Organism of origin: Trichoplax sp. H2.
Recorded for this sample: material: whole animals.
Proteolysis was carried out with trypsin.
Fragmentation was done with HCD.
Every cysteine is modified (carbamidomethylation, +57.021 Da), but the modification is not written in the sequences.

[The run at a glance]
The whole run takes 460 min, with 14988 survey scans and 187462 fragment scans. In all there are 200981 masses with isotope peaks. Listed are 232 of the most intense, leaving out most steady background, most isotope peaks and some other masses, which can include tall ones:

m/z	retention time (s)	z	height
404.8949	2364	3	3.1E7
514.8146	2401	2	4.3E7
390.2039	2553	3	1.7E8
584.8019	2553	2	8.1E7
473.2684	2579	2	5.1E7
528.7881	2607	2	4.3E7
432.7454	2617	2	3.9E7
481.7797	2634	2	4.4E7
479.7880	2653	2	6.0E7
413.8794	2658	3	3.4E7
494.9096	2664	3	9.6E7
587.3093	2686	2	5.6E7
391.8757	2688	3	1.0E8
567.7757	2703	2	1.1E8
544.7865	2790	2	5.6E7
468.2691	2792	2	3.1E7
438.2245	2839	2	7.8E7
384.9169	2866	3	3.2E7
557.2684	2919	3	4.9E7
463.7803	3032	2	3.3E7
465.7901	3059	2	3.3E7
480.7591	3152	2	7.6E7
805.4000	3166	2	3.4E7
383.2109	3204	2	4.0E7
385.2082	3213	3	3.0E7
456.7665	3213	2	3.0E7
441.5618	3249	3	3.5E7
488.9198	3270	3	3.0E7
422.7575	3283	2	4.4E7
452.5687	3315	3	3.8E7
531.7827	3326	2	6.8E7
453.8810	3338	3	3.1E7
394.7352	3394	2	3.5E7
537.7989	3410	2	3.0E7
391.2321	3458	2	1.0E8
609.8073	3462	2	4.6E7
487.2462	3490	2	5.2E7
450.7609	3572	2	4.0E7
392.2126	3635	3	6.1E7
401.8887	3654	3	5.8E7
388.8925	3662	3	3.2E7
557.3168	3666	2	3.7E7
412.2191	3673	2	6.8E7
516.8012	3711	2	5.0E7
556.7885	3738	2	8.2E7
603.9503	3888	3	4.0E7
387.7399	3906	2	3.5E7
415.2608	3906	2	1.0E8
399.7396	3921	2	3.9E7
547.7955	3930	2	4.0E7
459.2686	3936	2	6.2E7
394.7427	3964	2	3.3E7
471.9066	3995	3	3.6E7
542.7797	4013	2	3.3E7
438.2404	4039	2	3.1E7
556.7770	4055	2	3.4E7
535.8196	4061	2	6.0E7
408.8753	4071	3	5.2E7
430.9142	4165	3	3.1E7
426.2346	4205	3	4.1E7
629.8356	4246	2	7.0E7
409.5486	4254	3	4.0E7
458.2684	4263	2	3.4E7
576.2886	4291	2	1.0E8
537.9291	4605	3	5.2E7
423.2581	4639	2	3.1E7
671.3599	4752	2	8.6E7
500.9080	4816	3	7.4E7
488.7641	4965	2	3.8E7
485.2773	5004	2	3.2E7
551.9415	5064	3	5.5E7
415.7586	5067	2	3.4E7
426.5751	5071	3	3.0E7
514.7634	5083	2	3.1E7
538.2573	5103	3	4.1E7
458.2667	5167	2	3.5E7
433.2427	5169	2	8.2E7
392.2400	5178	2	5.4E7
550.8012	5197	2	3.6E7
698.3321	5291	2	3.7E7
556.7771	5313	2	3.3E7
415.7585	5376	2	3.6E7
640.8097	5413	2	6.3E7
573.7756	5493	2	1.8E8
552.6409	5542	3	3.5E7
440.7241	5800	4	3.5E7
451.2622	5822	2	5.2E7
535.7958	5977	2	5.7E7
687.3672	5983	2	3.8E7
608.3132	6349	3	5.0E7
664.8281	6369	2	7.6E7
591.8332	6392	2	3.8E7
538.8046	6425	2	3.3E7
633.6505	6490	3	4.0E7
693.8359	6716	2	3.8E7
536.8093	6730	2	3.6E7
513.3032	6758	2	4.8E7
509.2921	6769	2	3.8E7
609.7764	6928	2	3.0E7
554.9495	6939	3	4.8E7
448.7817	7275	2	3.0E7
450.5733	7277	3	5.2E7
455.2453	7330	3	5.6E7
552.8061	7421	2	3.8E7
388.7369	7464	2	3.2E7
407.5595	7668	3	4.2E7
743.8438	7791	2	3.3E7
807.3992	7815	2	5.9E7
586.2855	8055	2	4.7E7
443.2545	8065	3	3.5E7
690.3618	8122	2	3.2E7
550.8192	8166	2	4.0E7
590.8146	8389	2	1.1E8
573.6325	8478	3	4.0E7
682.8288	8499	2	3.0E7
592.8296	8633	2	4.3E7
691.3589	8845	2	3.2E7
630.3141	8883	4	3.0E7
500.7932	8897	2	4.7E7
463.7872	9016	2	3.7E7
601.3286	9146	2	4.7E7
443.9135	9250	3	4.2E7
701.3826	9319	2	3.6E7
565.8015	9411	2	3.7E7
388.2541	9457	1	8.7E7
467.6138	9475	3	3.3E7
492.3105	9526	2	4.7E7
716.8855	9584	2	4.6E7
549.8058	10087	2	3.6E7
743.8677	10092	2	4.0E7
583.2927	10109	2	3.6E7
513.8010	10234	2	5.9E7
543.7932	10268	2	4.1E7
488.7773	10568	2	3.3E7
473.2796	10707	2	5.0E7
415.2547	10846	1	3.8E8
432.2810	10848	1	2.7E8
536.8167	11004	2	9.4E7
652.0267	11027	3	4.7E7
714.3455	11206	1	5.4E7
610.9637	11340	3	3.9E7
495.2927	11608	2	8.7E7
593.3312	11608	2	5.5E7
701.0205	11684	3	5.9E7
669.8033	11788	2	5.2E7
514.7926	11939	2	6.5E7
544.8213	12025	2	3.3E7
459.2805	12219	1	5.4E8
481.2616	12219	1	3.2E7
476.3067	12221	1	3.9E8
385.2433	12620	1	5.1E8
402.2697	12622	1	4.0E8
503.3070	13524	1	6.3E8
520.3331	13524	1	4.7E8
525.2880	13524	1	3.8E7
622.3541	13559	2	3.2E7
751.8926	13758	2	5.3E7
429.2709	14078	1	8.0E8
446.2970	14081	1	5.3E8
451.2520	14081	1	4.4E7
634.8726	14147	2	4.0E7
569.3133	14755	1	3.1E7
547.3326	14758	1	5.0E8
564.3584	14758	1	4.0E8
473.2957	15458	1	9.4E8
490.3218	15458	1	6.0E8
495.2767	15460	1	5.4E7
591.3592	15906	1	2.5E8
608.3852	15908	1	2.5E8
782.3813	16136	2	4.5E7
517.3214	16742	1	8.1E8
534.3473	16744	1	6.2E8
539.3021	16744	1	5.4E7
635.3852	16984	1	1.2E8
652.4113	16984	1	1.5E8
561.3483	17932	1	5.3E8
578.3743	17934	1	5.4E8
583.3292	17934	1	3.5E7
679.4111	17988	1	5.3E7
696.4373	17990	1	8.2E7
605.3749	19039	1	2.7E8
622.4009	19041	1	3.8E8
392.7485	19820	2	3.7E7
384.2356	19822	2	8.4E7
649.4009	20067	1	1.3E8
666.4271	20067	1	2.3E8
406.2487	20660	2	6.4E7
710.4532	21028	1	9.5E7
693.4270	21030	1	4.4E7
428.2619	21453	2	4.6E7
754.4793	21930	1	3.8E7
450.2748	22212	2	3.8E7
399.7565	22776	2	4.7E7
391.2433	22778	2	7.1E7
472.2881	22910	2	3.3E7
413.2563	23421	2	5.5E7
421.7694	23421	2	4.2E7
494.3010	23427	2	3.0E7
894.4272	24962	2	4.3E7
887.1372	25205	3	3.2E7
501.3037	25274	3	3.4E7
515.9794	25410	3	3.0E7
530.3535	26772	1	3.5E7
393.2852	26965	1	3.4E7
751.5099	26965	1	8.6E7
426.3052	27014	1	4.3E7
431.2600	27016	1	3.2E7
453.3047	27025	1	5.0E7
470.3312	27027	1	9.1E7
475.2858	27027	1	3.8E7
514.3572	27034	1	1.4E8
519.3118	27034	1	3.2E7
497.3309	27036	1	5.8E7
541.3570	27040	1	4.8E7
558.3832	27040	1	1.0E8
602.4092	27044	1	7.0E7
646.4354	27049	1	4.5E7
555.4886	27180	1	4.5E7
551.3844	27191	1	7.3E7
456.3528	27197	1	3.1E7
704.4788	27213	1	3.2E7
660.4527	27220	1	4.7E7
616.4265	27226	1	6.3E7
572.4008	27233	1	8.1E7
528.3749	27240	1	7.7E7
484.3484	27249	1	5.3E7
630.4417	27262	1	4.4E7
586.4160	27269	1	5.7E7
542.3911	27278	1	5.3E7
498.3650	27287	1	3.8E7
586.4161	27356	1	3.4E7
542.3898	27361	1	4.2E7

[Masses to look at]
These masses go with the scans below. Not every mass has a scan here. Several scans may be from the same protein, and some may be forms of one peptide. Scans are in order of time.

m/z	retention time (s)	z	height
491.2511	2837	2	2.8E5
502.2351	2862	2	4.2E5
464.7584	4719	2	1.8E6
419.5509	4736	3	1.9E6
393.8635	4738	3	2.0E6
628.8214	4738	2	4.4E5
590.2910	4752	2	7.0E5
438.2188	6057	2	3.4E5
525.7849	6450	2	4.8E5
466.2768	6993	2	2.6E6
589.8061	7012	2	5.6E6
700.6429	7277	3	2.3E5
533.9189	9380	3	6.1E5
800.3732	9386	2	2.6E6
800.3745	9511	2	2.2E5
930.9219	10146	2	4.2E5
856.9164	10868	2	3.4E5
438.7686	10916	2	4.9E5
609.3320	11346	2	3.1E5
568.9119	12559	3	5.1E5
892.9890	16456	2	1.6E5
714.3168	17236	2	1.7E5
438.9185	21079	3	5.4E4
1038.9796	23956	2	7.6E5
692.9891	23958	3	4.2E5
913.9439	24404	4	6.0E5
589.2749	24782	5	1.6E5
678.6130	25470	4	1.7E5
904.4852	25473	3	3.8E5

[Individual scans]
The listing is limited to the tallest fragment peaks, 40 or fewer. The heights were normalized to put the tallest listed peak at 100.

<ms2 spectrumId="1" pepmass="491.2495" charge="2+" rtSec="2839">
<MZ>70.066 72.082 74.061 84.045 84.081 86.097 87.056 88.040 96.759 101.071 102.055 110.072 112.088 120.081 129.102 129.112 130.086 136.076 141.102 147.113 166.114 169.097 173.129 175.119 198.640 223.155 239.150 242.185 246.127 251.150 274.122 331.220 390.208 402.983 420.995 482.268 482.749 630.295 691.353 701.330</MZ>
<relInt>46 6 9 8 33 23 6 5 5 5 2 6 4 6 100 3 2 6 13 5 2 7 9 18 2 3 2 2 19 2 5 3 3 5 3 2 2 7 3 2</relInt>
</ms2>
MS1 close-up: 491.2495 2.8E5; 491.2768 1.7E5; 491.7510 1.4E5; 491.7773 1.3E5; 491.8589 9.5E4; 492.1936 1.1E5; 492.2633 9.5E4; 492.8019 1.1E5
Proposed peptides: no confident match

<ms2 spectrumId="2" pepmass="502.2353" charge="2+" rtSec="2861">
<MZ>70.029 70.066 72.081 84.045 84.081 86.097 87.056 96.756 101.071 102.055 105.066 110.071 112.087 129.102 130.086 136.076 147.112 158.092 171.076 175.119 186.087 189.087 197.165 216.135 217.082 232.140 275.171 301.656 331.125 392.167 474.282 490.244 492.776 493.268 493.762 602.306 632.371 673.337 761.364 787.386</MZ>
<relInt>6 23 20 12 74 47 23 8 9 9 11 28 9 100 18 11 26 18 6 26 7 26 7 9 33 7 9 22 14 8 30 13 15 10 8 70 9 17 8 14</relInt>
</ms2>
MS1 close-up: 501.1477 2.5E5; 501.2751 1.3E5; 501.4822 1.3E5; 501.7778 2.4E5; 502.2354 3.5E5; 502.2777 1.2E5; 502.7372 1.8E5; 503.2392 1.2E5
Proposed peptides:
  SENAPICGR (0.99)
Peak annotations:
m/z 70.066: P immonium
m/z 84.045: E-H2O immonium
m/z 86.097: L/I immonium
m/z 87.056: N immonium
m/z 102.055: E immonium
m/z 112.087: R-NH3 immonium
m/z 158.092: y(1)-NH3
m/z 175.119: y(1)
m/z 189.087: a(2)
m/z 217.082: b(2)
m/z 232.140: y(2)
m/z 301.656: y(5)²⁺
m/z 331.125: b(3)
m/z 392.167: y(3)
m/z 602.306: y(5)
m/z 673.337: y(6)
m/z 787.386: y(7)

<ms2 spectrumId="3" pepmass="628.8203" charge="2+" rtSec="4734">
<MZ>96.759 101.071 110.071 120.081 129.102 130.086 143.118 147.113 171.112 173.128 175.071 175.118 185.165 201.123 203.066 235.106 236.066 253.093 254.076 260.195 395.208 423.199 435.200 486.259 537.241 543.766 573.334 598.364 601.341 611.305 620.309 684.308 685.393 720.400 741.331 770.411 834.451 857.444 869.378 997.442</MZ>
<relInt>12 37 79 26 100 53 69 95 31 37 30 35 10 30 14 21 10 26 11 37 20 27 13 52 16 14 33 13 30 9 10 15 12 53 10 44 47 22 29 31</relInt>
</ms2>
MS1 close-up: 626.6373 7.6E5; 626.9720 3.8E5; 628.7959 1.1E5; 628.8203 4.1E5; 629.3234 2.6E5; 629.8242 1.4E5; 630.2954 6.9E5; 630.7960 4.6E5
Proposed peptides:
  GIDHNFGQQLK (0.99)
Peak annotations:
m/z 101.071: Q immonium
m/z 110.071: H immonium
m/z 120.081: F immonium
m/z 129.102: y(1)-H2O
m/z 130.086: y(1)-NH3
m/z 143.118: a(2)
m/z 147.113: y(1)
m/z 171.112: b(2)
m/z 253.093: int(DH)
m/z 260.195: y(2)
m/z 423.199: b(4)
m/z 435.200: b(8)²⁺
m/z 486.259: y(8)²⁺
m/z 537.241: b(5)
m/z 543.766: y(9)²⁺
m/z 573.334: y(5)
m/z 620.309: parent-NH3²⁺
m/z 684.308: b(6)
m/z 720.400: y(6)
m/z 741.331: b(7)
m/z 834.451: y(7)
m/z 869.378: b(8)
m/z 997.442: b(9)

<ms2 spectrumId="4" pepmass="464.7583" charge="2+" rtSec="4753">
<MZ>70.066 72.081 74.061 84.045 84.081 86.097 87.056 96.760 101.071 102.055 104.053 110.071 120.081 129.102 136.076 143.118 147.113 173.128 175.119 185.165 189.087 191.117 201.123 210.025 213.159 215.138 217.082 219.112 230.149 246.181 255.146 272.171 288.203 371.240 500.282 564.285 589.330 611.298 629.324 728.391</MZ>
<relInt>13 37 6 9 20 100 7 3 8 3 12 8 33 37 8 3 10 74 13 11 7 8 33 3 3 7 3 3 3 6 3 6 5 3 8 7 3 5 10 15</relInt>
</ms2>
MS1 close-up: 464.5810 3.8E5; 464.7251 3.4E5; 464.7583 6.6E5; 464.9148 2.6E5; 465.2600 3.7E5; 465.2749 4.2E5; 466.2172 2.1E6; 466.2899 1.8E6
Proposed peptides:
  TVVEEVPR (0.99)
Peak annotations:
m/z 70.066: P immonium
m/z 72.081: V immonium
m/z 74.061: a(1)
m/z 84.045: E-H2O immonium
m/z 102.055: E immonium
m/z 173.128: a(2)
m/z 175.119: y(1)
m/z 201.123: b(2)
m/z 255.146: y(2)-NH3
m/z 272.171: y(2)
m/z 371.240: y(3)
m/z 500.282: y(4)
m/z 629.324: y(5)
m/z 728.391: y(6)

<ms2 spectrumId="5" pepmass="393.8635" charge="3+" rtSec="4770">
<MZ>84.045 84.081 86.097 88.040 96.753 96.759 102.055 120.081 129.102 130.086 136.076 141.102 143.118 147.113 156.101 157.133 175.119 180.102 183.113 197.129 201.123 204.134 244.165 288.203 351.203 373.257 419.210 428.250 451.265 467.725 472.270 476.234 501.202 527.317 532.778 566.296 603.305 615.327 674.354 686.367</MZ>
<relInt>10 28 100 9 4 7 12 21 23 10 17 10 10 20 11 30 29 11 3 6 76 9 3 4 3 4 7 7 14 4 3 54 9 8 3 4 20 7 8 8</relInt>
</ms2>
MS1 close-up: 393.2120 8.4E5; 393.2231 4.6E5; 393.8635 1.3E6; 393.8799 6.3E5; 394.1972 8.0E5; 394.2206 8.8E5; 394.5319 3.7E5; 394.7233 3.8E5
Proposed peptides:
  DINRDDYLR (0.99)
Peak annotations:
m/z 86.097: L/I immonium
m/z 88.040: a(1)
m/z 136.076: Y immonium
m/z 175.119: y(1)
m/z 201.123: a(2)
m/z 288.203: y(2)
m/z 419.210: y(6)²⁺
m/z 451.265: y(3)
m/z 467.725: y(7)-NH3²⁺
m/z 476.234: y(7)²⁺
m/z 501.202: int(NRDD)
m/z 532.778: y(8)²⁺
m/z 566.296: y(4)

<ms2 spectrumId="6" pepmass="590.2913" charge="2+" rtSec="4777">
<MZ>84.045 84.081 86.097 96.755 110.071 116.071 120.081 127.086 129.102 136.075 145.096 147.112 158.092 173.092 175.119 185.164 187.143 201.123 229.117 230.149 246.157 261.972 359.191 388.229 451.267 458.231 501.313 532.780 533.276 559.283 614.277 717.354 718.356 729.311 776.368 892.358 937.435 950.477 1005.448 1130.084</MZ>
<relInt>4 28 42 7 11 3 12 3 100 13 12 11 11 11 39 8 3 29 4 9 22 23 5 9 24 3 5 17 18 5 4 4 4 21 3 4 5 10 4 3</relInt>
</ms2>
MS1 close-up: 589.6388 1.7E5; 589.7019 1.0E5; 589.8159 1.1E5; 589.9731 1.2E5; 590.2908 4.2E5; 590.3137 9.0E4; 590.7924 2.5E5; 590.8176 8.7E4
Same neutral mass as scan 5, at another charge and at about the same time. Recurring here: scan 5's y(1), y(3) and y(8)²⁺.
Proposed peptides:
  DINRDDYLR (0.98)
Peak annotations:
m/z 86.097: L/I immonium
m/z 136.075: Y immonium
m/z 158.092: y(1)-NH3
m/z 175.119: y(1)
m/z 201.123: a(2)
m/z 229.117: b(2)
m/z 451.267: y(3)
m/z 532.780: y(8)²⁺
m/z 614.277: b(5)
m/z 729.311: b(6)
m/z 1005.448: b(8)

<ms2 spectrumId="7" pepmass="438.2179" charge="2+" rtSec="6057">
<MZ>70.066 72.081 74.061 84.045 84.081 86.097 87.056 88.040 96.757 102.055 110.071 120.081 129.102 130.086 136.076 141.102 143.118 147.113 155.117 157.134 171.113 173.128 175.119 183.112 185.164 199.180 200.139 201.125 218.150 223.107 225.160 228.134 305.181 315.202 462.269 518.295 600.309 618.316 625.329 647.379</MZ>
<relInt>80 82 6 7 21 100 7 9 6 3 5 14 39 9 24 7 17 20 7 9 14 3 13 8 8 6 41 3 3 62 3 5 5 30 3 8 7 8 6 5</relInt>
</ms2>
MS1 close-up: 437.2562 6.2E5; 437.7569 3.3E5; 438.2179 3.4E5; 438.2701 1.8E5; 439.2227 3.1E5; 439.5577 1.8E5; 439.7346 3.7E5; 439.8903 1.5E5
Proposed peptides:
  SYYFPAK (0.99)
Peak annotations:
m/z 70.066: P immonium
m/z 84.081: K-NH3 immonium
m/z 120.081: F immonium
m/z 129.102: y(1)-H2O
m/z 130.086: y(1)-NH3
m/z 136.076: Y immonium
m/z 147.113: y(1)
m/z 200.139: y(2)-H2O
m/z 201.125: y(2)-NH3
m/z 218.150: y(2)
m/z 223.107: a(2)
m/z 315.202: y(3)
m/z 462.269: y(4)
m/z 625.329: y(5)

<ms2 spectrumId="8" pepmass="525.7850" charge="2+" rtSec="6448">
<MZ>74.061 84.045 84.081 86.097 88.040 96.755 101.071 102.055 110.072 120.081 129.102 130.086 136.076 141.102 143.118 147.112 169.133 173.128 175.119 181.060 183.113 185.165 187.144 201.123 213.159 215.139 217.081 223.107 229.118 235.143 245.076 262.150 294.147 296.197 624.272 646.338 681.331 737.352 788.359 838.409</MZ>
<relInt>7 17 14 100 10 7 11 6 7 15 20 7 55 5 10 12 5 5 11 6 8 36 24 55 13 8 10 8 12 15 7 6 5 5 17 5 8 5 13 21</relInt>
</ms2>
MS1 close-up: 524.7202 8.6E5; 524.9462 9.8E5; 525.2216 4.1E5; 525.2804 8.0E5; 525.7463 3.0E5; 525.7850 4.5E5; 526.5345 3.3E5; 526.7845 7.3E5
Proposed peptides:
  IVTISSMGSR (0.99)
Peak annotations:
m/z 74.061: T immonium
m/z 86.097: L/I immonium
m/z 175.119: y(1)
m/z 185.165: a(2)
m/z 213.159: b(2)
m/z 262.150: y(2)
m/z 296.197: b(3)-H2O
m/z 624.272: y(6)
m/z 737.352: y(7)
m/z 838.409: y(8)

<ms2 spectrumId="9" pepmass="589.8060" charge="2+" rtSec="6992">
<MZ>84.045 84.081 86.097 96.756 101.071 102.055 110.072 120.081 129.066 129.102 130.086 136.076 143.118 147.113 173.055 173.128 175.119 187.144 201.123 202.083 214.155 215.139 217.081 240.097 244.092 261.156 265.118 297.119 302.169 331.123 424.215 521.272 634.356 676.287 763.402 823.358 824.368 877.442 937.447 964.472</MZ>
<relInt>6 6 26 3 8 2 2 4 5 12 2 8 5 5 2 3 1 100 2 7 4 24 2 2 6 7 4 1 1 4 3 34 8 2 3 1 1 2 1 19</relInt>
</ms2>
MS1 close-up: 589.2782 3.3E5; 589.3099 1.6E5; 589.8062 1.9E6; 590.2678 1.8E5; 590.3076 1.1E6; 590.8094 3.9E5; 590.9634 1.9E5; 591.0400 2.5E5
Proposed peptides:
  TLSNELPYGGK (0.99)
Peak annotations:
m/z 84.045: E-H2O immonium
m/z 84.081: K-NH3 immonium
m/z 86.097: L/I immonium
m/z 102.055: E immonium
m/z 129.102: y(1)-H2O
m/z 130.086: y(1)-NH3
m/z 136.076: Y immonium
m/z 147.113: y(1)
m/z 173.128: int(LS-CO)
m/z 187.144: a(2)
m/z 201.123: int(LS)
m/z 202.083: int(SN)
m/z 215.139: b(2)
m/z 244.092: int(NE)
m/z 261.156: y(3)
m/z 302.169: b(3)
m/z 331.123: int(SNE)
m/z 424.215: y(4)
m/z 521.272: y(5)
m/z 634.356: y(6)
m/z 763.402: y(7)
m/z 877.442: y(8)
m/z 964.472: y(9)

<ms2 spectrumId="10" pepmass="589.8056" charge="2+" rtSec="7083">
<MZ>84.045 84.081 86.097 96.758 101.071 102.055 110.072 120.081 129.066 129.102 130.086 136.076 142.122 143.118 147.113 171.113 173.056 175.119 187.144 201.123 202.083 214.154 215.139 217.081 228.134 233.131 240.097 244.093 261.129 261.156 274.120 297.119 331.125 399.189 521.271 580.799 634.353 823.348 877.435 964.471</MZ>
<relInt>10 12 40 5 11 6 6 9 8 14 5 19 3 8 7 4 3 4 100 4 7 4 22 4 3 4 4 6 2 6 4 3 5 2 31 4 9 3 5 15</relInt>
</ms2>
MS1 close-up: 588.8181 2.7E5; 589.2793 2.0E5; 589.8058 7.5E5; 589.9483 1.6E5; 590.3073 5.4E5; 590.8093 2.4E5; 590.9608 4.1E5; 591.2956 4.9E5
The same precursor as scan 9, but 2 min later. Recurring here: that scan's b(2), y(1), y(3), y(5), y(6), y(8) and y(9).
Proposed peptides:
  TLSNELPYGGK (0.99)
Peak annotations:
m/z 84.045: E-H2O immonium
m/z 84.081: K-NH3 immonium
m/z 86.097: L/I immonium
m/z 102.055: E immonium
m/z 129.102: y(1)-H2O
m/z 130.086: y(1)-NH3
m/z 136.076: Y immonium
m/z 147.113: y(1)
m/z 187.144: a(2)
m/z 201.123: int(LS)
m/z 202.083: int(SN)
m/z 215.139: b(2)
m/z 244.093: int(NE)
m/z 261.156: y(3)
m/z 331.125: int(SNE)
m/z 399.189: b(4)-NH3
m/z 521.271: y(5)
m/z 580.799: parent-H2O²⁺
m/z 634.353: y(6)
m/z 877.435: y(8)
m/z 964.471: y(9)

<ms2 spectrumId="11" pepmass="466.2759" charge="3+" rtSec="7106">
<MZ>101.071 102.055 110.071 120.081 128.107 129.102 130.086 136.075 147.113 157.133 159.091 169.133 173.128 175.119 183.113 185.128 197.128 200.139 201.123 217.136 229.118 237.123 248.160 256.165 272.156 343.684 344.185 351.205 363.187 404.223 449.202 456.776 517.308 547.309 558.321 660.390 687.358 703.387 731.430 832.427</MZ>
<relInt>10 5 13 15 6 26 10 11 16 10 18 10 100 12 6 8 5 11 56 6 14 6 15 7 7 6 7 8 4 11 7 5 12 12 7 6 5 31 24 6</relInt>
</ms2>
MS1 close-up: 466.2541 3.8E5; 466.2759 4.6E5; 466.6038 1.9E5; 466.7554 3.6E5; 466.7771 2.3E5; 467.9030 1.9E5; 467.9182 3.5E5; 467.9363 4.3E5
Proposed peptides: not identified

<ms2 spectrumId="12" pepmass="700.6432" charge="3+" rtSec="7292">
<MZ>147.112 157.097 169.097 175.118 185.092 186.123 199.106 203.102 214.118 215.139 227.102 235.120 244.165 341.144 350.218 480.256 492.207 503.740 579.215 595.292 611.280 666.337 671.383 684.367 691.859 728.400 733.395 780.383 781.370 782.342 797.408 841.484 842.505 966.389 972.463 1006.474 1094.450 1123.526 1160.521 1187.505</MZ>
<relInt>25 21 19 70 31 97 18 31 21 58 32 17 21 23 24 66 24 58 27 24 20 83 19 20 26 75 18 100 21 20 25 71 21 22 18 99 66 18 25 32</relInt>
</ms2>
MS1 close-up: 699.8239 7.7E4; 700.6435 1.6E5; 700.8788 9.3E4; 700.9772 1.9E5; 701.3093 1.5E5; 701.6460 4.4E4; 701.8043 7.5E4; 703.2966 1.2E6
Proposed peptides:
  TTNAPHNDDQPENWSAFR (0.90)
Peak annotations:
m/z 169.097: int(AP)
m/z 175.118: y(1)
m/z 185.092: b(2)-H2O
m/z 199.106: int(PE-CO)
m/z 203.102: b(2)
m/z 227.102: int(PE)
m/z 235.120: int(PH)
m/z 341.144: int(DQP)
m/z 480.256: y(4)
m/z 503.740: y(8)²⁺
m/z 579.215: int(PHNDD)
m/z 666.337: y(5)
m/z 780.383: y(6)
m/z 966.389: b(9)
m/z 1006.474: y(8)
m/z 1094.450: b(10)

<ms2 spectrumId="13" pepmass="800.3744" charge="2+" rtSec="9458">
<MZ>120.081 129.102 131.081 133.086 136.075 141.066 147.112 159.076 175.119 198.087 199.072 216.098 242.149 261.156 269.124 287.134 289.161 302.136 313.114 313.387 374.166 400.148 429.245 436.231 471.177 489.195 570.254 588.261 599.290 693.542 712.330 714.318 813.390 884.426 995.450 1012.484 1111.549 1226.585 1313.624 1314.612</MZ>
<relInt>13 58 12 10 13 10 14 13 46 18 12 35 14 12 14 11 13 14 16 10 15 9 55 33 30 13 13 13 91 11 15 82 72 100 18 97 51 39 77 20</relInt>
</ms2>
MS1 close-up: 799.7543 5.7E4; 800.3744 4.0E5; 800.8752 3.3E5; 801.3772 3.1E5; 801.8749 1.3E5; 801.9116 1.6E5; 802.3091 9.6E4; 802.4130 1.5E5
Proposed peptides:
  ASQSDVQAVDYFNR (0.99)
Peak annotations:
m/z 120.081: F immonium
m/z 131.081: a(2)
m/z 136.075: Y immonium
m/z 141.066: b(2)-H2O
m/z 159.076: b(2)
m/z 175.119: y(1)
m/z 198.087: int(SQ-H2O)
m/z 216.098: int(SQ)
m/z 269.124: b(3)-H2O
m/z 287.134: b(3)
m/z 289.161: y(2)
m/z 302.136: int(SDV)
m/z 374.166: b(4)
m/z 436.231: y(3)
m/z 471.177: b(5)-H2O
m/z 489.195: b(5)
m/z 570.254: b(6)-H2O
m/z 588.261: b(6)
m/z 599.290: y(4)
m/z 712.330: y(12)-H2O²⁺
m/z 714.318: y(5)
m/z 813.390: y(6)
m/z 884.426: y(7)
m/z 995.450: y(8)-NH3
m/z 1012.484: y(8)
m/z 1111.549: y(9)
m/z 1226.585: y(10)
m/z 1313.624: y(11)

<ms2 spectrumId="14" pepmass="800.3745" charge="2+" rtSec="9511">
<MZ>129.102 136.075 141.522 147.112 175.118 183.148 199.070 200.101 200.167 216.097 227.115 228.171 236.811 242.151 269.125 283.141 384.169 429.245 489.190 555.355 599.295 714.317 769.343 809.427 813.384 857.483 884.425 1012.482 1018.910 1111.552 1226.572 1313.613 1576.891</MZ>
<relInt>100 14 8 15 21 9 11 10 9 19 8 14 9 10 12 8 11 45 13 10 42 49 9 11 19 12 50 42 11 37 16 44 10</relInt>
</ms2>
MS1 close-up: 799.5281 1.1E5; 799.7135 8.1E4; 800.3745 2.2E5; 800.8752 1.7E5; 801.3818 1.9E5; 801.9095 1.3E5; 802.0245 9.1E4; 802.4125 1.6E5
The same precursor as scan 13. Recurring here: scan 13's y(4), y(5), y(6), y(7), y(8), y(9), y(10) and y(11).
Proposed peptides:
  ASQSDVQAVDYFNR (0.99)
Peak annotations:
m/z 136.075: Y immonium
m/z 175.118: y(1)
m/z 200.101: int(QA)
m/z 216.097: int(SQ)
m/z 269.125: b(3)-H2O
m/z 489.190: b(5)
m/z 599.295: y(4)
m/z 714.317: y(5)
m/z 769.343: b(8)-H2O
m/z 813.384: y(6)
m/z 884.425: y(7)
m/z 1012.482: y(8)
m/z 1111.552: y(9)
m/z 1226.572: y(10)
m/z 1313.613: y(11)

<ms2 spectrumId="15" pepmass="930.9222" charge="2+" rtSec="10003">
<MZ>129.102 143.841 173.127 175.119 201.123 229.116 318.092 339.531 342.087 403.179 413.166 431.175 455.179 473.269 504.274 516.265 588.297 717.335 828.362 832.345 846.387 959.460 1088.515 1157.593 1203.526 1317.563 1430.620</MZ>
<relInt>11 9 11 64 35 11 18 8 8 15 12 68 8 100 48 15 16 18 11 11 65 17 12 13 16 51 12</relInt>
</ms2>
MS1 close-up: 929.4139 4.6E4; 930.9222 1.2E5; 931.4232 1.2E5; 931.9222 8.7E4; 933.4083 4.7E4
Proposed peptides:
  LSDDINDEIEEDPTGAK (0.99)
Peak annotations:
m/z 129.102: y(1)-H2O
m/z 173.127: a(2)
m/z 201.123: b(2)
m/z 229.116: int(DI)
m/z 318.092: int(SDD)
m/z 403.179: a(4)
m/z 413.166: b(4)-H2O
m/z 431.175: b(4)
m/z 473.269: y(5)
m/z 588.297: y(6)
m/z 717.335: y(7)
m/z 828.362: y(8)-H2O
m/z 846.387: y(8)
m/z 959.460: y(9)
m/z 1088.515: y(10)
m/z 1203.526: y(11)
m/z 1317.563: y(12)

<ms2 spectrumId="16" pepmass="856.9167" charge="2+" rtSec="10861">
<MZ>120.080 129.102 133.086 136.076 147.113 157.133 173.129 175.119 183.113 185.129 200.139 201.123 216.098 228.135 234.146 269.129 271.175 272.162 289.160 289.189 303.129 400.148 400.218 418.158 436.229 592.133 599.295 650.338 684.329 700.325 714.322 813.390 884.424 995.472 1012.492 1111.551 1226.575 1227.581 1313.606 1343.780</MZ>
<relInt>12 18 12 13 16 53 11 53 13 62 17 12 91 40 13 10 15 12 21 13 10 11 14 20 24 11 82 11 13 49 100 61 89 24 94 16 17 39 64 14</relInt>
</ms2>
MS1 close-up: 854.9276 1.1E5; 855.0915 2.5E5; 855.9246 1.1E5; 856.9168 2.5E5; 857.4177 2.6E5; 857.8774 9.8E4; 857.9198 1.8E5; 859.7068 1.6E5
Compared with scan 14, the neutral mass is about 113.08 Da heavier. The peaks in common include scan 14's y(4), y(5), y(6), y(7), y(8), y(9), y(10) and y(11).
Proposed peptides:
  LASQSDVQAVDYFNR (0.99)
Peak annotations:
m/z 120.080: F immonium
m/z 136.076: Y immonium
m/z 157.133: a(2)
m/z 175.119: y(1)
m/z 185.129: b(2)
m/z 200.139: int(VQ-CO)
m/z 216.098: int(SQ)
m/z 228.135: int(VQ)
m/z 272.162: b(3)
m/z 289.160: y(2)
m/z 303.129: int(SQS)
m/z 400.218: b(4)
m/z 418.158: int(SQSD)
m/z 436.229: y(3)
m/z 599.295: y(4)
m/z 684.329: b(7)-NH3
m/z 714.322: y(5)
m/z 813.390: y(6)
m/z 884.424: y(7)
m/z 995.472: y(8)-NH3
m/z 1012.492: y(8)
m/z 1111.551: y(9)
m/z 1226.575: y(10)
m/z 1313.606: y(11)

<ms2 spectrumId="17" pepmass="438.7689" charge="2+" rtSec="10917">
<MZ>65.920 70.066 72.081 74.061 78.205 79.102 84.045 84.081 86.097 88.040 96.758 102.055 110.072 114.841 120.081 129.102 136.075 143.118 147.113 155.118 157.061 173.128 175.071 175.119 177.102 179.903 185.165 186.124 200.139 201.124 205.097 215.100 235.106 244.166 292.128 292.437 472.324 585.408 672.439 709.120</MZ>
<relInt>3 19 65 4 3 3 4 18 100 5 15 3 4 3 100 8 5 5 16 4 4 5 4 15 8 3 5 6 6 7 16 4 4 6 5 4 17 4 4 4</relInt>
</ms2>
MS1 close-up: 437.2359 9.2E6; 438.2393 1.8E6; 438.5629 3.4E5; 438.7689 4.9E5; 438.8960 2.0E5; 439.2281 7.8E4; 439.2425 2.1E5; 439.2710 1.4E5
Proposed peptides:
  FGSIAILR (0.95)
Peak annotations:
m/z 86.097: L/I immonium
m/z 120.081: F immonium
m/z 173.128: int(SI-CO)
m/z 175.119: y(1)
m/z 177.102: a(2)
m/z 201.124: int(SI)
m/z 205.097: b(2)
m/z 292.128: b(3)
m/z 472.324: y(4)
m/z 585.408: y(5)
m/z 672.439: y(6)

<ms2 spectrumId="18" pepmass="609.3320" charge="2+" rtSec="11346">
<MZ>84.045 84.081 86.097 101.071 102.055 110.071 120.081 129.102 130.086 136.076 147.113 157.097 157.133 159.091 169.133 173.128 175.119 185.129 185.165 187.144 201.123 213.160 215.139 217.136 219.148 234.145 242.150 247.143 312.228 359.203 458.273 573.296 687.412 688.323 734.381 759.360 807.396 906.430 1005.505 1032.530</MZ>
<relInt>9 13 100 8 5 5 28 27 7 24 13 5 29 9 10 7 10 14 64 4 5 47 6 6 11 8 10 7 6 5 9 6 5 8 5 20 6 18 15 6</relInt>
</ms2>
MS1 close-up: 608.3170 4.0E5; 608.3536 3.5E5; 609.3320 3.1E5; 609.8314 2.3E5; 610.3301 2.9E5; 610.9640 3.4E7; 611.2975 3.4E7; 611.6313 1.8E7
Proposed peptides:
  LVVFADDVSPR (0.99)
Peak annotations:
m/z 86.097: L/I immonium
m/z 120.081: F immonium
m/z 175.119: y(1)
m/z 185.165: a(2)
m/z 213.160: b(2)
m/z 219.148: int(VF-CO)
m/z 247.143: int(VF)
m/z 312.228: b(3)
m/z 359.203: y(3)
m/z 458.273: y(4)
m/z 573.296: y(5)
m/z 688.323: y(6)
m/z 759.360: y(7)
m/z 906.430: y(8)
m/z 1005.505: y(9)

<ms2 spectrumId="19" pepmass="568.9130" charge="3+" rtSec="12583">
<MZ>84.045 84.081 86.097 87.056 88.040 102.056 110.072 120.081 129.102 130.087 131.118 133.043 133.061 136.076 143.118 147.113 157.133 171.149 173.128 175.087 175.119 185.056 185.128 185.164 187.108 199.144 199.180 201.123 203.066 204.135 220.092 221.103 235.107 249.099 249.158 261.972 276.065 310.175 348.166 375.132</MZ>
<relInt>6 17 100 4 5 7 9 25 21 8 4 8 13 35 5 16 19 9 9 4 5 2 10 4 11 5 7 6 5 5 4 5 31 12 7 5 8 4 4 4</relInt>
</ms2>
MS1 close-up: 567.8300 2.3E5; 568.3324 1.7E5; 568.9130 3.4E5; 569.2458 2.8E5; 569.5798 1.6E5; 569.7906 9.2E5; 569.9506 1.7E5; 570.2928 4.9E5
Proposed peptides:
  DFCDVLEHSEYYK (0.60)
Peak annotations:
m/z 84.045: E-H2O immonium
m/z 84.081: K-NH3 immonium
m/z 86.097: L/I immonium
m/z 88.040: a(1)
m/z 102.056: E immonium
m/z 110.072: H immonium
m/z 120.081: F immonium
m/z 129.102: y(1)-H2O
m/z 130.087: y(1)-NH3
m/z 133.043: C(cam) immonium
m/z 136.076: Y immonium
m/z 147.113: y(1)
m/z 235.107: a(2)
m/z 276.065: int(CD)
m/z 310.175: y(2)
m/z 375.132: int(CDV)

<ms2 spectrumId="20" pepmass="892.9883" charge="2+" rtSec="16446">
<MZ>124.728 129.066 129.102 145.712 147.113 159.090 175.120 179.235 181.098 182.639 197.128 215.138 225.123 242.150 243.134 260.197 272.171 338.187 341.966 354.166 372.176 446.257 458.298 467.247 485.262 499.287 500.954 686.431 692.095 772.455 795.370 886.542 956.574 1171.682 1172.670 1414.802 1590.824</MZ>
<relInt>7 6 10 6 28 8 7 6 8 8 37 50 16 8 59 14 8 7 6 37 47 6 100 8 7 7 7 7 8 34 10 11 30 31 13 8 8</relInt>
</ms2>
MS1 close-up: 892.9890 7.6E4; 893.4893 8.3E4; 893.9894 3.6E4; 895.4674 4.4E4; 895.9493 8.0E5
Proposed peptides:
  EIELESQALSNLPTIK (0.99)
Peak annotations:
m/z 129.102: y(1)-H2O
m/z 147.113: y(1)
m/z 215.138: a(2)
m/z 225.123: b(2)-H2O
m/z 243.134: b(2)
m/z 260.197: y(2)
m/z 354.166: b(3)-H2O
m/z 372.176: b(3)
m/z 458.298: y(4)
m/z 467.247: b(4)-H2O
m/z 485.262: b(4)
m/z 772.455: y(7)
m/z 956.574: y(9)
m/z 1171.682: y(11)

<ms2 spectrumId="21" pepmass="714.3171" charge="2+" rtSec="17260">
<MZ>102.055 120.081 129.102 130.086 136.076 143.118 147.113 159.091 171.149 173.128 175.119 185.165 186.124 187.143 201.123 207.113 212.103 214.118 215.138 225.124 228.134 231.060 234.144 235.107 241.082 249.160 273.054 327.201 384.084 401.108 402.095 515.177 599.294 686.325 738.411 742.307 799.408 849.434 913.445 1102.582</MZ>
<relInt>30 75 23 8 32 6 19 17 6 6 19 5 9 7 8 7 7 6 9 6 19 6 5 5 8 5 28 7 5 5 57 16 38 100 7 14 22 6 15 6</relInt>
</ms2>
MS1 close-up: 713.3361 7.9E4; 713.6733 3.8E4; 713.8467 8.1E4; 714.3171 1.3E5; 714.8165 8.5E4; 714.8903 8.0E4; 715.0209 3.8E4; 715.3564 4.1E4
Proposed peptides: no confident match

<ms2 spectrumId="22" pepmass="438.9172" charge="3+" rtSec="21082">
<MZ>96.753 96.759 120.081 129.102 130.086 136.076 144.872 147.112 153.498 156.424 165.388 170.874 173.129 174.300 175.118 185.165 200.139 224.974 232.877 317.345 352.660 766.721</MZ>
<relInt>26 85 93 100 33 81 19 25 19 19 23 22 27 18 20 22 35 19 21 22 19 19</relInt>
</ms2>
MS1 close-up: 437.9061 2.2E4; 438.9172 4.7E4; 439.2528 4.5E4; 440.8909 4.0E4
Proposed peptides: unidentified

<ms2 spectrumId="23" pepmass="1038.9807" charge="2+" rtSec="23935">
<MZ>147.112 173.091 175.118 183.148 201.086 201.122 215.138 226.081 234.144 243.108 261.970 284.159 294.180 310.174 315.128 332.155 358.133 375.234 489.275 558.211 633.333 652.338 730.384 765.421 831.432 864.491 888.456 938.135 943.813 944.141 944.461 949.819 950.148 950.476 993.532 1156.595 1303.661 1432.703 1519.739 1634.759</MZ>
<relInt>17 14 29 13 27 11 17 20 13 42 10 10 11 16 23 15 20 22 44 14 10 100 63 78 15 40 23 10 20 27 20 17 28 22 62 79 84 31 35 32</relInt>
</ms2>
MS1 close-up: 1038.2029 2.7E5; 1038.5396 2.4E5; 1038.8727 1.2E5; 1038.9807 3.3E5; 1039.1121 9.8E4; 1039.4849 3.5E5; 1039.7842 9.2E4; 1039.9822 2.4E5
Proposed peptides:
  AENQDSEFYEVIYNSLR (0.99)
Peak annotations:
m/z 173.091: a(2)
m/z 175.118: y(1)
m/z 201.086: b(2)
m/z 201.122: int(SL)
m/z 243.108: int(NQ)
m/z 315.128: b(3)
m/z 358.133: int(NQD)
m/z 375.234: y(3)
m/z 489.275: y(4)
m/z 558.211: b(5)
m/z 652.338: y(5)
m/z 765.421: y(6)
m/z 864.491: y(7)
m/z 993.532: y(8)
m/z 1156.595: y(9)
m/z 1303.661: y(10)
m/z 1432.703: y(11)
m/z 1519.739: y(12)
m/z 1634.759: y(13)

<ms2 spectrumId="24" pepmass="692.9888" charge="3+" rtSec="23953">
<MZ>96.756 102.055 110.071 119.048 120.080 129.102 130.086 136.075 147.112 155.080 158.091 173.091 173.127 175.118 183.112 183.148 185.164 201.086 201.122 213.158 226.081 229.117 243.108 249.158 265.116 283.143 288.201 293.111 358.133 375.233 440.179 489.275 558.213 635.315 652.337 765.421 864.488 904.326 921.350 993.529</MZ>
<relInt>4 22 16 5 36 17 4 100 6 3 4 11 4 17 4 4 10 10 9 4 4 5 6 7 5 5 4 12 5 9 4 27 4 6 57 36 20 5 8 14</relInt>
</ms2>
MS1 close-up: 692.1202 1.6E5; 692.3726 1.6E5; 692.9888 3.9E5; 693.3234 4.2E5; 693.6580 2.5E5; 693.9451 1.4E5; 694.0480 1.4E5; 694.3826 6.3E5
Same neutral mass as scan 23, in a different charge state and at about the same time. The peaks in common include that scan's b(5), y(1), y(3), y(4), y(5), y(6), y(7) and y(8).
Proposed peptides:
  AENQDSEFYEVIYNSLR (0.99)
Peak annotations:
m/z 102.055: E immonium
m/z 120.080: F immonium
m/z 136.075: Y immonium
m/z 158.091: y(1)-NH3
m/z 173.091: a(2)
m/z 173.127: int(SL-CO)
m/z 175.118: y(1)
m/z 183.112: int(SL-H2O)
m/z 185.164: int(VI-CO)
m/z 201.086: b(2)
m/z 201.122: int(SL)
m/z 213.158: int(VI)
m/z 229.117: int(EV)
m/z 243.108: int(NQ)
m/z 265.116: int(YE-CO)
m/z 288.201: y(2)
m/z 293.111: int(YE)
m/z 358.133: int(NQD)
m/z 375.233: y(3)
m/z 440.179: int(EFY)
m/z 489.275: y(4)
m/z 558.213: b(5)
m/z 635.315: y(5)-NH3
m/z 652.337: y(5)
m/z 765.421: y(6)
m/z 864.488: y(7)
m/z 904.326: b(8)-NH3
m/z 921.350: b(8)
m/z 993.529: y(8)

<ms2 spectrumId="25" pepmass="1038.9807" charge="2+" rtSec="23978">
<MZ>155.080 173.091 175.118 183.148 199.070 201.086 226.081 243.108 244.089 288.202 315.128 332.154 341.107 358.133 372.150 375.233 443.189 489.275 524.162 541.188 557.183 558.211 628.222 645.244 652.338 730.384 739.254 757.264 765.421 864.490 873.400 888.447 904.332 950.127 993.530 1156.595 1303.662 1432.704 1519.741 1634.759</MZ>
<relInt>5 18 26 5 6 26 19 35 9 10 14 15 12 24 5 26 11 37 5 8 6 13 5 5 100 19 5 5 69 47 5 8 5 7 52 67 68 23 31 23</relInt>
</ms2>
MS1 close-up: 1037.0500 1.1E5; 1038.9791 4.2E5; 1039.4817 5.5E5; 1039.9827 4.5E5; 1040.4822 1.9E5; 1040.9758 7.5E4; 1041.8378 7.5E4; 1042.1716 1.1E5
The same precursor as scan 23. Shared peaks include scan 23's y(6), y(7), y(8), y(9), y(10), y(11), y(12) and y(13).
Proposed peptides:
  AENQDSEFYEVIYNSLR (0.99)
Peak annotations:
m/z 173.091: a(2)
m/z 175.118: y(1)
m/z 201.086: b(2)
m/z 226.081: int(EN-H2O)
m/z 243.108: int(NQ)
m/z 244.089: int(EN)
m/z 288.202: y(2)
m/z 315.128: b(3)
m/z 358.133: int(NQD)
m/z 372.150: int(ENQ)
m/z 375.233: y(3)
m/z 443.189: b(4)
m/z 489.275: y(4)
m/z 541.188: b(5)-NH3
m/z 558.211: b(5)
m/z 628.222: b(6)-NH3
m/z 645.244: b(6)
m/z 652.338: y(5)
m/z 757.264: b(7)-NH3
m/z 765.421: y(6)
m/z 864.490: y(7)
m/z 873.400: y(14)-NH3²⁺
m/z 904.332: b(8)-NH3
m/z 993.530: y(8)
m/z 1156.595: y(9)
m/z 1303.662: y(10)
m/z 1432.704: y(11)
m/z 1519.741: y(12)
m/z 1634.759: y(13)

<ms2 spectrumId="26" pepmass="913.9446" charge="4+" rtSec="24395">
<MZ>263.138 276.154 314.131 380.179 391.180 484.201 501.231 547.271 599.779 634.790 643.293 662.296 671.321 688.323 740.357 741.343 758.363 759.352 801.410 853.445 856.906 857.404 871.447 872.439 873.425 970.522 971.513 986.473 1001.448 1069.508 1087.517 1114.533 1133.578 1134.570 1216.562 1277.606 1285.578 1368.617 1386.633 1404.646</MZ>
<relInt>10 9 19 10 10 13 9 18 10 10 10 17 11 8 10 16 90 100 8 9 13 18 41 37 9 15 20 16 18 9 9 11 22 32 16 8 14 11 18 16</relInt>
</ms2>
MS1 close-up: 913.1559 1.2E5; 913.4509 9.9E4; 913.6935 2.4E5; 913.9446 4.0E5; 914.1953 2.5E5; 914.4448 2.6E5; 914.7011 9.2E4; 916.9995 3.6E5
Proposed peptides:
  IFIHCSIDTESTPDTPFSLNEIYVLPN[+0.9840]GVDEK selected as M+1 (0.90)
Peak annotations:
m/z 263.138: int(YV)
m/z 276.154: y(2)
m/z 380.179: y(7)²⁺
m/z 391.180: y(3)
m/z 484.201: int(PN[+0.9840]GVD)
m/z 547.271: y(5)
m/z 599.779: b(10)-H2O²⁺
m/z 643.293: b(11)-H2O²⁺
m/z 662.296: y(6)
m/z 671.321: b(5)
m/z 688.323: int(PFSLNE)
m/z 740.357: b(6)-H2O
m/z 741.343: y(7)-H2O
m/z 758.363: b(6)
m/z 759.352: y(7)
m/z 853.445: b(7)-H2O
m/z 871.447: b(7)
m/z 872.439: y(8)
m/z 971.513: y(9)
m/z 986.473: b(8)
m/z 1069.508: b(9)-H2O
m/z 1087.517: b(9)
m/z 1134.570: y(10)
m/z 1216.562: b(10)
m/z 1285.578: b(11)-H2O
m/z 1386.633: b(12)-H2O
m/z 1404.646: b(12)

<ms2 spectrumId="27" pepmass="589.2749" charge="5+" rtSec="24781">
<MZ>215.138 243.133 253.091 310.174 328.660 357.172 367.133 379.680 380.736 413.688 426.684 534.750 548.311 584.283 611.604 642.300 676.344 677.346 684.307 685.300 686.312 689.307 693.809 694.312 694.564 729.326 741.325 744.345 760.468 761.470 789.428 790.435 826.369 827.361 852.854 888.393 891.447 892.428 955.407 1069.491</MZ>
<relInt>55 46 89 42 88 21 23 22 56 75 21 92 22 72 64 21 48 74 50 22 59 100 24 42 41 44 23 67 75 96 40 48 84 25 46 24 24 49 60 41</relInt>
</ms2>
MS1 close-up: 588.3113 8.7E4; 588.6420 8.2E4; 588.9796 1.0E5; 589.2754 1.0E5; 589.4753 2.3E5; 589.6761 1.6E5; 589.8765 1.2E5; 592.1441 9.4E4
Proposed peptides:
  GIDHNFGQQLKDFCDVLEHSEYYK (0.90)
Peak annotations:
m/z 310.174: y(2)
m/z 367.133: int(DHN)
m/z 413.688: y(6)²⁺
m/z 426.684: b(8)-NH3²⁺
m/z 534.750: y(8)²⁺
m/z 584.283: y(9)²⁺
m/z 611.604: y(14)³⁺
m/z 684.307: b(6)
m/z 689.307: y(5)
m/z 741.325: b(7)
m/z 826.369: y(6)
m/z 852.854: y(13)²⁺
m/z 888.393: b(15)²⁺
m/z 955.407: y(7)

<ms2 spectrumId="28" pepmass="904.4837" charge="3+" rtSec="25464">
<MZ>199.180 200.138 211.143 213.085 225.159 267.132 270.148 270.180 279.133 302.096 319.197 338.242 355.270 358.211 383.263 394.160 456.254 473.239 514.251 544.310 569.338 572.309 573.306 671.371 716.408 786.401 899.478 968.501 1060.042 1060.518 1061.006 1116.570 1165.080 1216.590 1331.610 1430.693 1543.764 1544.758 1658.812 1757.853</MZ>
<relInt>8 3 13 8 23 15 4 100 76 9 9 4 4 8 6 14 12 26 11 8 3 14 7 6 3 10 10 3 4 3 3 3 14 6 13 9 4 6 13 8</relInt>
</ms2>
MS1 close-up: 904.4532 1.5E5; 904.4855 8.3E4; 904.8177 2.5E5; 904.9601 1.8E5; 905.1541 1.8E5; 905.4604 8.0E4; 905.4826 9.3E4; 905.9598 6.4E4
Proposed peptides:
  GVLLPLFDVVDLVDQNEEFLHTAK (0.99)
Peak annotations:
m/z 200.138: y(2)-H2O
m/z 211.143: int(LP)
m/z 270.180: b(3)
m/z 319.197: y(3)
m/z 355.270: a(4)
m/z 358.211: int(PLF)
m/z 383.263: b(4)
m/z 456.254: y(4)
m/z 473.239: int(PLFD)
m/z 569.338: y(5)
m/z 572.309: int(PLFDV)
m/z 671.371: int(PLFDVV)
m/z 716.408: y(6)
m/z 1116.570: y(19)²⁺
m/z 1165.080: y(20)²⁺
m/z 1216.590: y(10)
m/z 1331.610: y(11)
m/z 1430.693: y(12)
m/z 1543.764: y(13)
m/z 1544.758: y(13) iso1
m/z 1658.812: y(14)
m/z 1757.853: y(15)

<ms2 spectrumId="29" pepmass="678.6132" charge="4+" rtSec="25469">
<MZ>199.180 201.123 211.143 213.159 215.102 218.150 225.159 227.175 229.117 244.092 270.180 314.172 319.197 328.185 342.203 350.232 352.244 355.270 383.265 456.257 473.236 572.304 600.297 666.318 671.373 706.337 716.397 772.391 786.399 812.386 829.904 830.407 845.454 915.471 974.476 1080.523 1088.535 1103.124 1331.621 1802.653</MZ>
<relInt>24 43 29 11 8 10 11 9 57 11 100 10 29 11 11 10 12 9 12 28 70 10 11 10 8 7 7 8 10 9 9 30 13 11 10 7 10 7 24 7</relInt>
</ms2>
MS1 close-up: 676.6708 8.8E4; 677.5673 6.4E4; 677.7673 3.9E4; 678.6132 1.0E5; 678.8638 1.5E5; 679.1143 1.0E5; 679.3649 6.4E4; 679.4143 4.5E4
Same neutral mass as scan 28, at another charge and at about the same time. The peaks in common include scan 28's b(3), b(4), y(3), y(4) and y(11).
Proposed peptides:
  GVLLPLFDVVDLVDQNEEFLHTAK (0.99)
Peak annotations:
m/z 199.180: int(LL-CO)
m/z 201.123: y(2)-NH3
m/z 211.143: int(LP)
m/z 213.159: int(VL)
m/z 215.102: int(DV)
m/z 218.150: y(2)
m/z 227.175: int(LL)
m/z 229.117: int(DL)
m/z 244.092: int(DQ)
m/z 270.180: b(3)
m/z 314.172: int(DVV)
m/z 319.197: y(3)
m/z 328.185: int(VDL)
m/z 355.270: a(4)
m/z 383.265: b(4)
m/z 456.257: y(4)
m/z 473.236: int(PLFD)
m/z 572.304: int(PLFDV)
m/z 666.318: y(11)²⁺
m/z 671.373: int(PLFDVV)
m/z 772.391: y(13)²⁺
m/z 829.904: y(14)²⁺
m/z 845.454: y(7)
m/z 1088.535: y(9)
m/z 1331.621: y(11)

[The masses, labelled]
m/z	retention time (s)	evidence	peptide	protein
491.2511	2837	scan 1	no label	-
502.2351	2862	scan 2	SENAPICGR	Splicing factor 3B subunit 3 (B3RJF1)
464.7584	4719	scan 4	TVVEEVPR	Splicing factor 3B subunit 3 (B3RJF1)
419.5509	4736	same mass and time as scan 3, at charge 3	GIDHNFGQQLK	Complement component 1 Q subcomponent-binding protein, mitochondrial (B3RYY9)
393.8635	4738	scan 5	DINRDDYLR	Fibrinogen C-terminal domain-containing protein (B3S6P7)
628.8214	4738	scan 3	GIDHNFGQQLK	Complement component 1 Q subcomponent-binding protein, mitochondrial (B3RYY9)
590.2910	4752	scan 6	DINRDDYLR	Fibrinogen C-terminal domain-containing protein (B3S6P7)
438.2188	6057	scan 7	SYYFPAK	Splicing factor 3B subunit 3 (B3RJF1)
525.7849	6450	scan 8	IVTISSMGSR	Splicing factor 3B subunit 3 (B3RJF1)
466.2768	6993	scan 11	no label	-
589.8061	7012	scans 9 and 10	TLSNELPYGGK	Fibrinogen C-terminal domain-containing protein (B3S6P7)
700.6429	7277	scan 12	TTNAPHNDDQPENWSAFR	Fibrinogen C-terminal domain-containing protein (B3S6P7)
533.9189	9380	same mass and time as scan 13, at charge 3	ASQSDVQAVDYFNR	Complement component 1 Q subcomponent-binding protein, mitochondrial (B3RYY9)
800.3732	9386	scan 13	ASQSDVQAVDYFNR	Complement component 1 Q subcomponent-binding protein, mitochondrial (B3RYY9)
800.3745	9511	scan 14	ASQSDVQAVDYFNR	Complement component 1 Q subcomponent-binding protein, mitochondrial (B3RYY9)
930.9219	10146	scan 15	LSDDINDEIEEDPTGAK	Splicing factor 3B subunit 3 (B3RJF1)
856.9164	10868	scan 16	LASQSDVQAVDYFNR	Complement component 1 Q subcomponent-binding protein, mitochondrial (B3RYY9)
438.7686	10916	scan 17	FGSIAILR	Splicing factor 3B subunit 3 (B3RJF1)
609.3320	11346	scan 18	LVVFADDVSPR	Splicing factor 3B subunit 3 (B3RJF1)
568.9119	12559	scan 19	DFCDVLEHSEYYK (uncertain)	Complement component 1 Q subcomponent-binding protein, mitochondrial (B3RYY9), if the peptide is right
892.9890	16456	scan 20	EIELESQALSNLPTIK	Complement component 1 Q subcomponent-binding protein, mitochondrial (B3RYY9)
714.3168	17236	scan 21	no label	-
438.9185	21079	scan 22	no label	-
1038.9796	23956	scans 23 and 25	AENQDSEFYEVIYNSLR	Complement component 1 Q subcomponent-binding protein, mitochondrial (B3RYY9)
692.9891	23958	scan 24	AENQDSEFYEVIYNSLR	Complement component 1 Q subcomponent-binding protein, mitochondrial (B3RYY9)
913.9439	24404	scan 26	IFIHCSIDTESTPDTPFSLNEIYVLPN[+0.9840]GVDEK selected as M+1	Complement component 1 Q subcomponent-binding protein, mitochondrial (B3RYY9)
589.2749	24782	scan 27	GIDHNFGQQLKDFCDVLEHSEYYK	Complement component 1 Q subcomponent-binding protein, mitochondrial (B3RYY9)
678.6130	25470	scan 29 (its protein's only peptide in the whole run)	GVLLPLFDVVDLVDQNEEFLHTAK	Alpha N-terminal protein methyltransferase 1 (B3RL31) (rests on one peptide)
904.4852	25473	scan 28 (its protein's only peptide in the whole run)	GVLLPLFDVVDLVDQNEEFLHTAK	Alpha N-terminal protein methyltransferase 1 (B3RL31) (rests on one peptide)

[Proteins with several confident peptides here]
- Scans 2, 4, 7, 8, 15, 17 and 18: 7 peptides of Splicing factor 3B subunit 3 (TRIADDRAFT_49802, B3RJF1, Trichoplax adhaerens). These scans cover residues 934-941, 981-990, 1012-1022, 1041-1065, 1141-1149 and 1156-1162 of its 1208 residues.
- Scans 3, 13, 14, 16, 20, 23, 24, 25, 26 and 27: 7 peptides of Complement component 1 Q subcomponent-binding protein, mitochondrial (TRIADDRAFT_57265, B3RYY9, Trichoplax adhaerens). These scans cover residues 65-95, 151-182, 189-205 and 208-231 of its 243 residues. Scan 19 may belong here too.
- Scans 5, 6, 9, 10 and 12: 3 peptides of Fibrinogen C-terminal domain-containing protein (TRIADDRAFT_59881, B3S6P7, Trichoplax adhaerens). These scans cover residues 20-30, 103-120 and 154-162 of its 270 residues.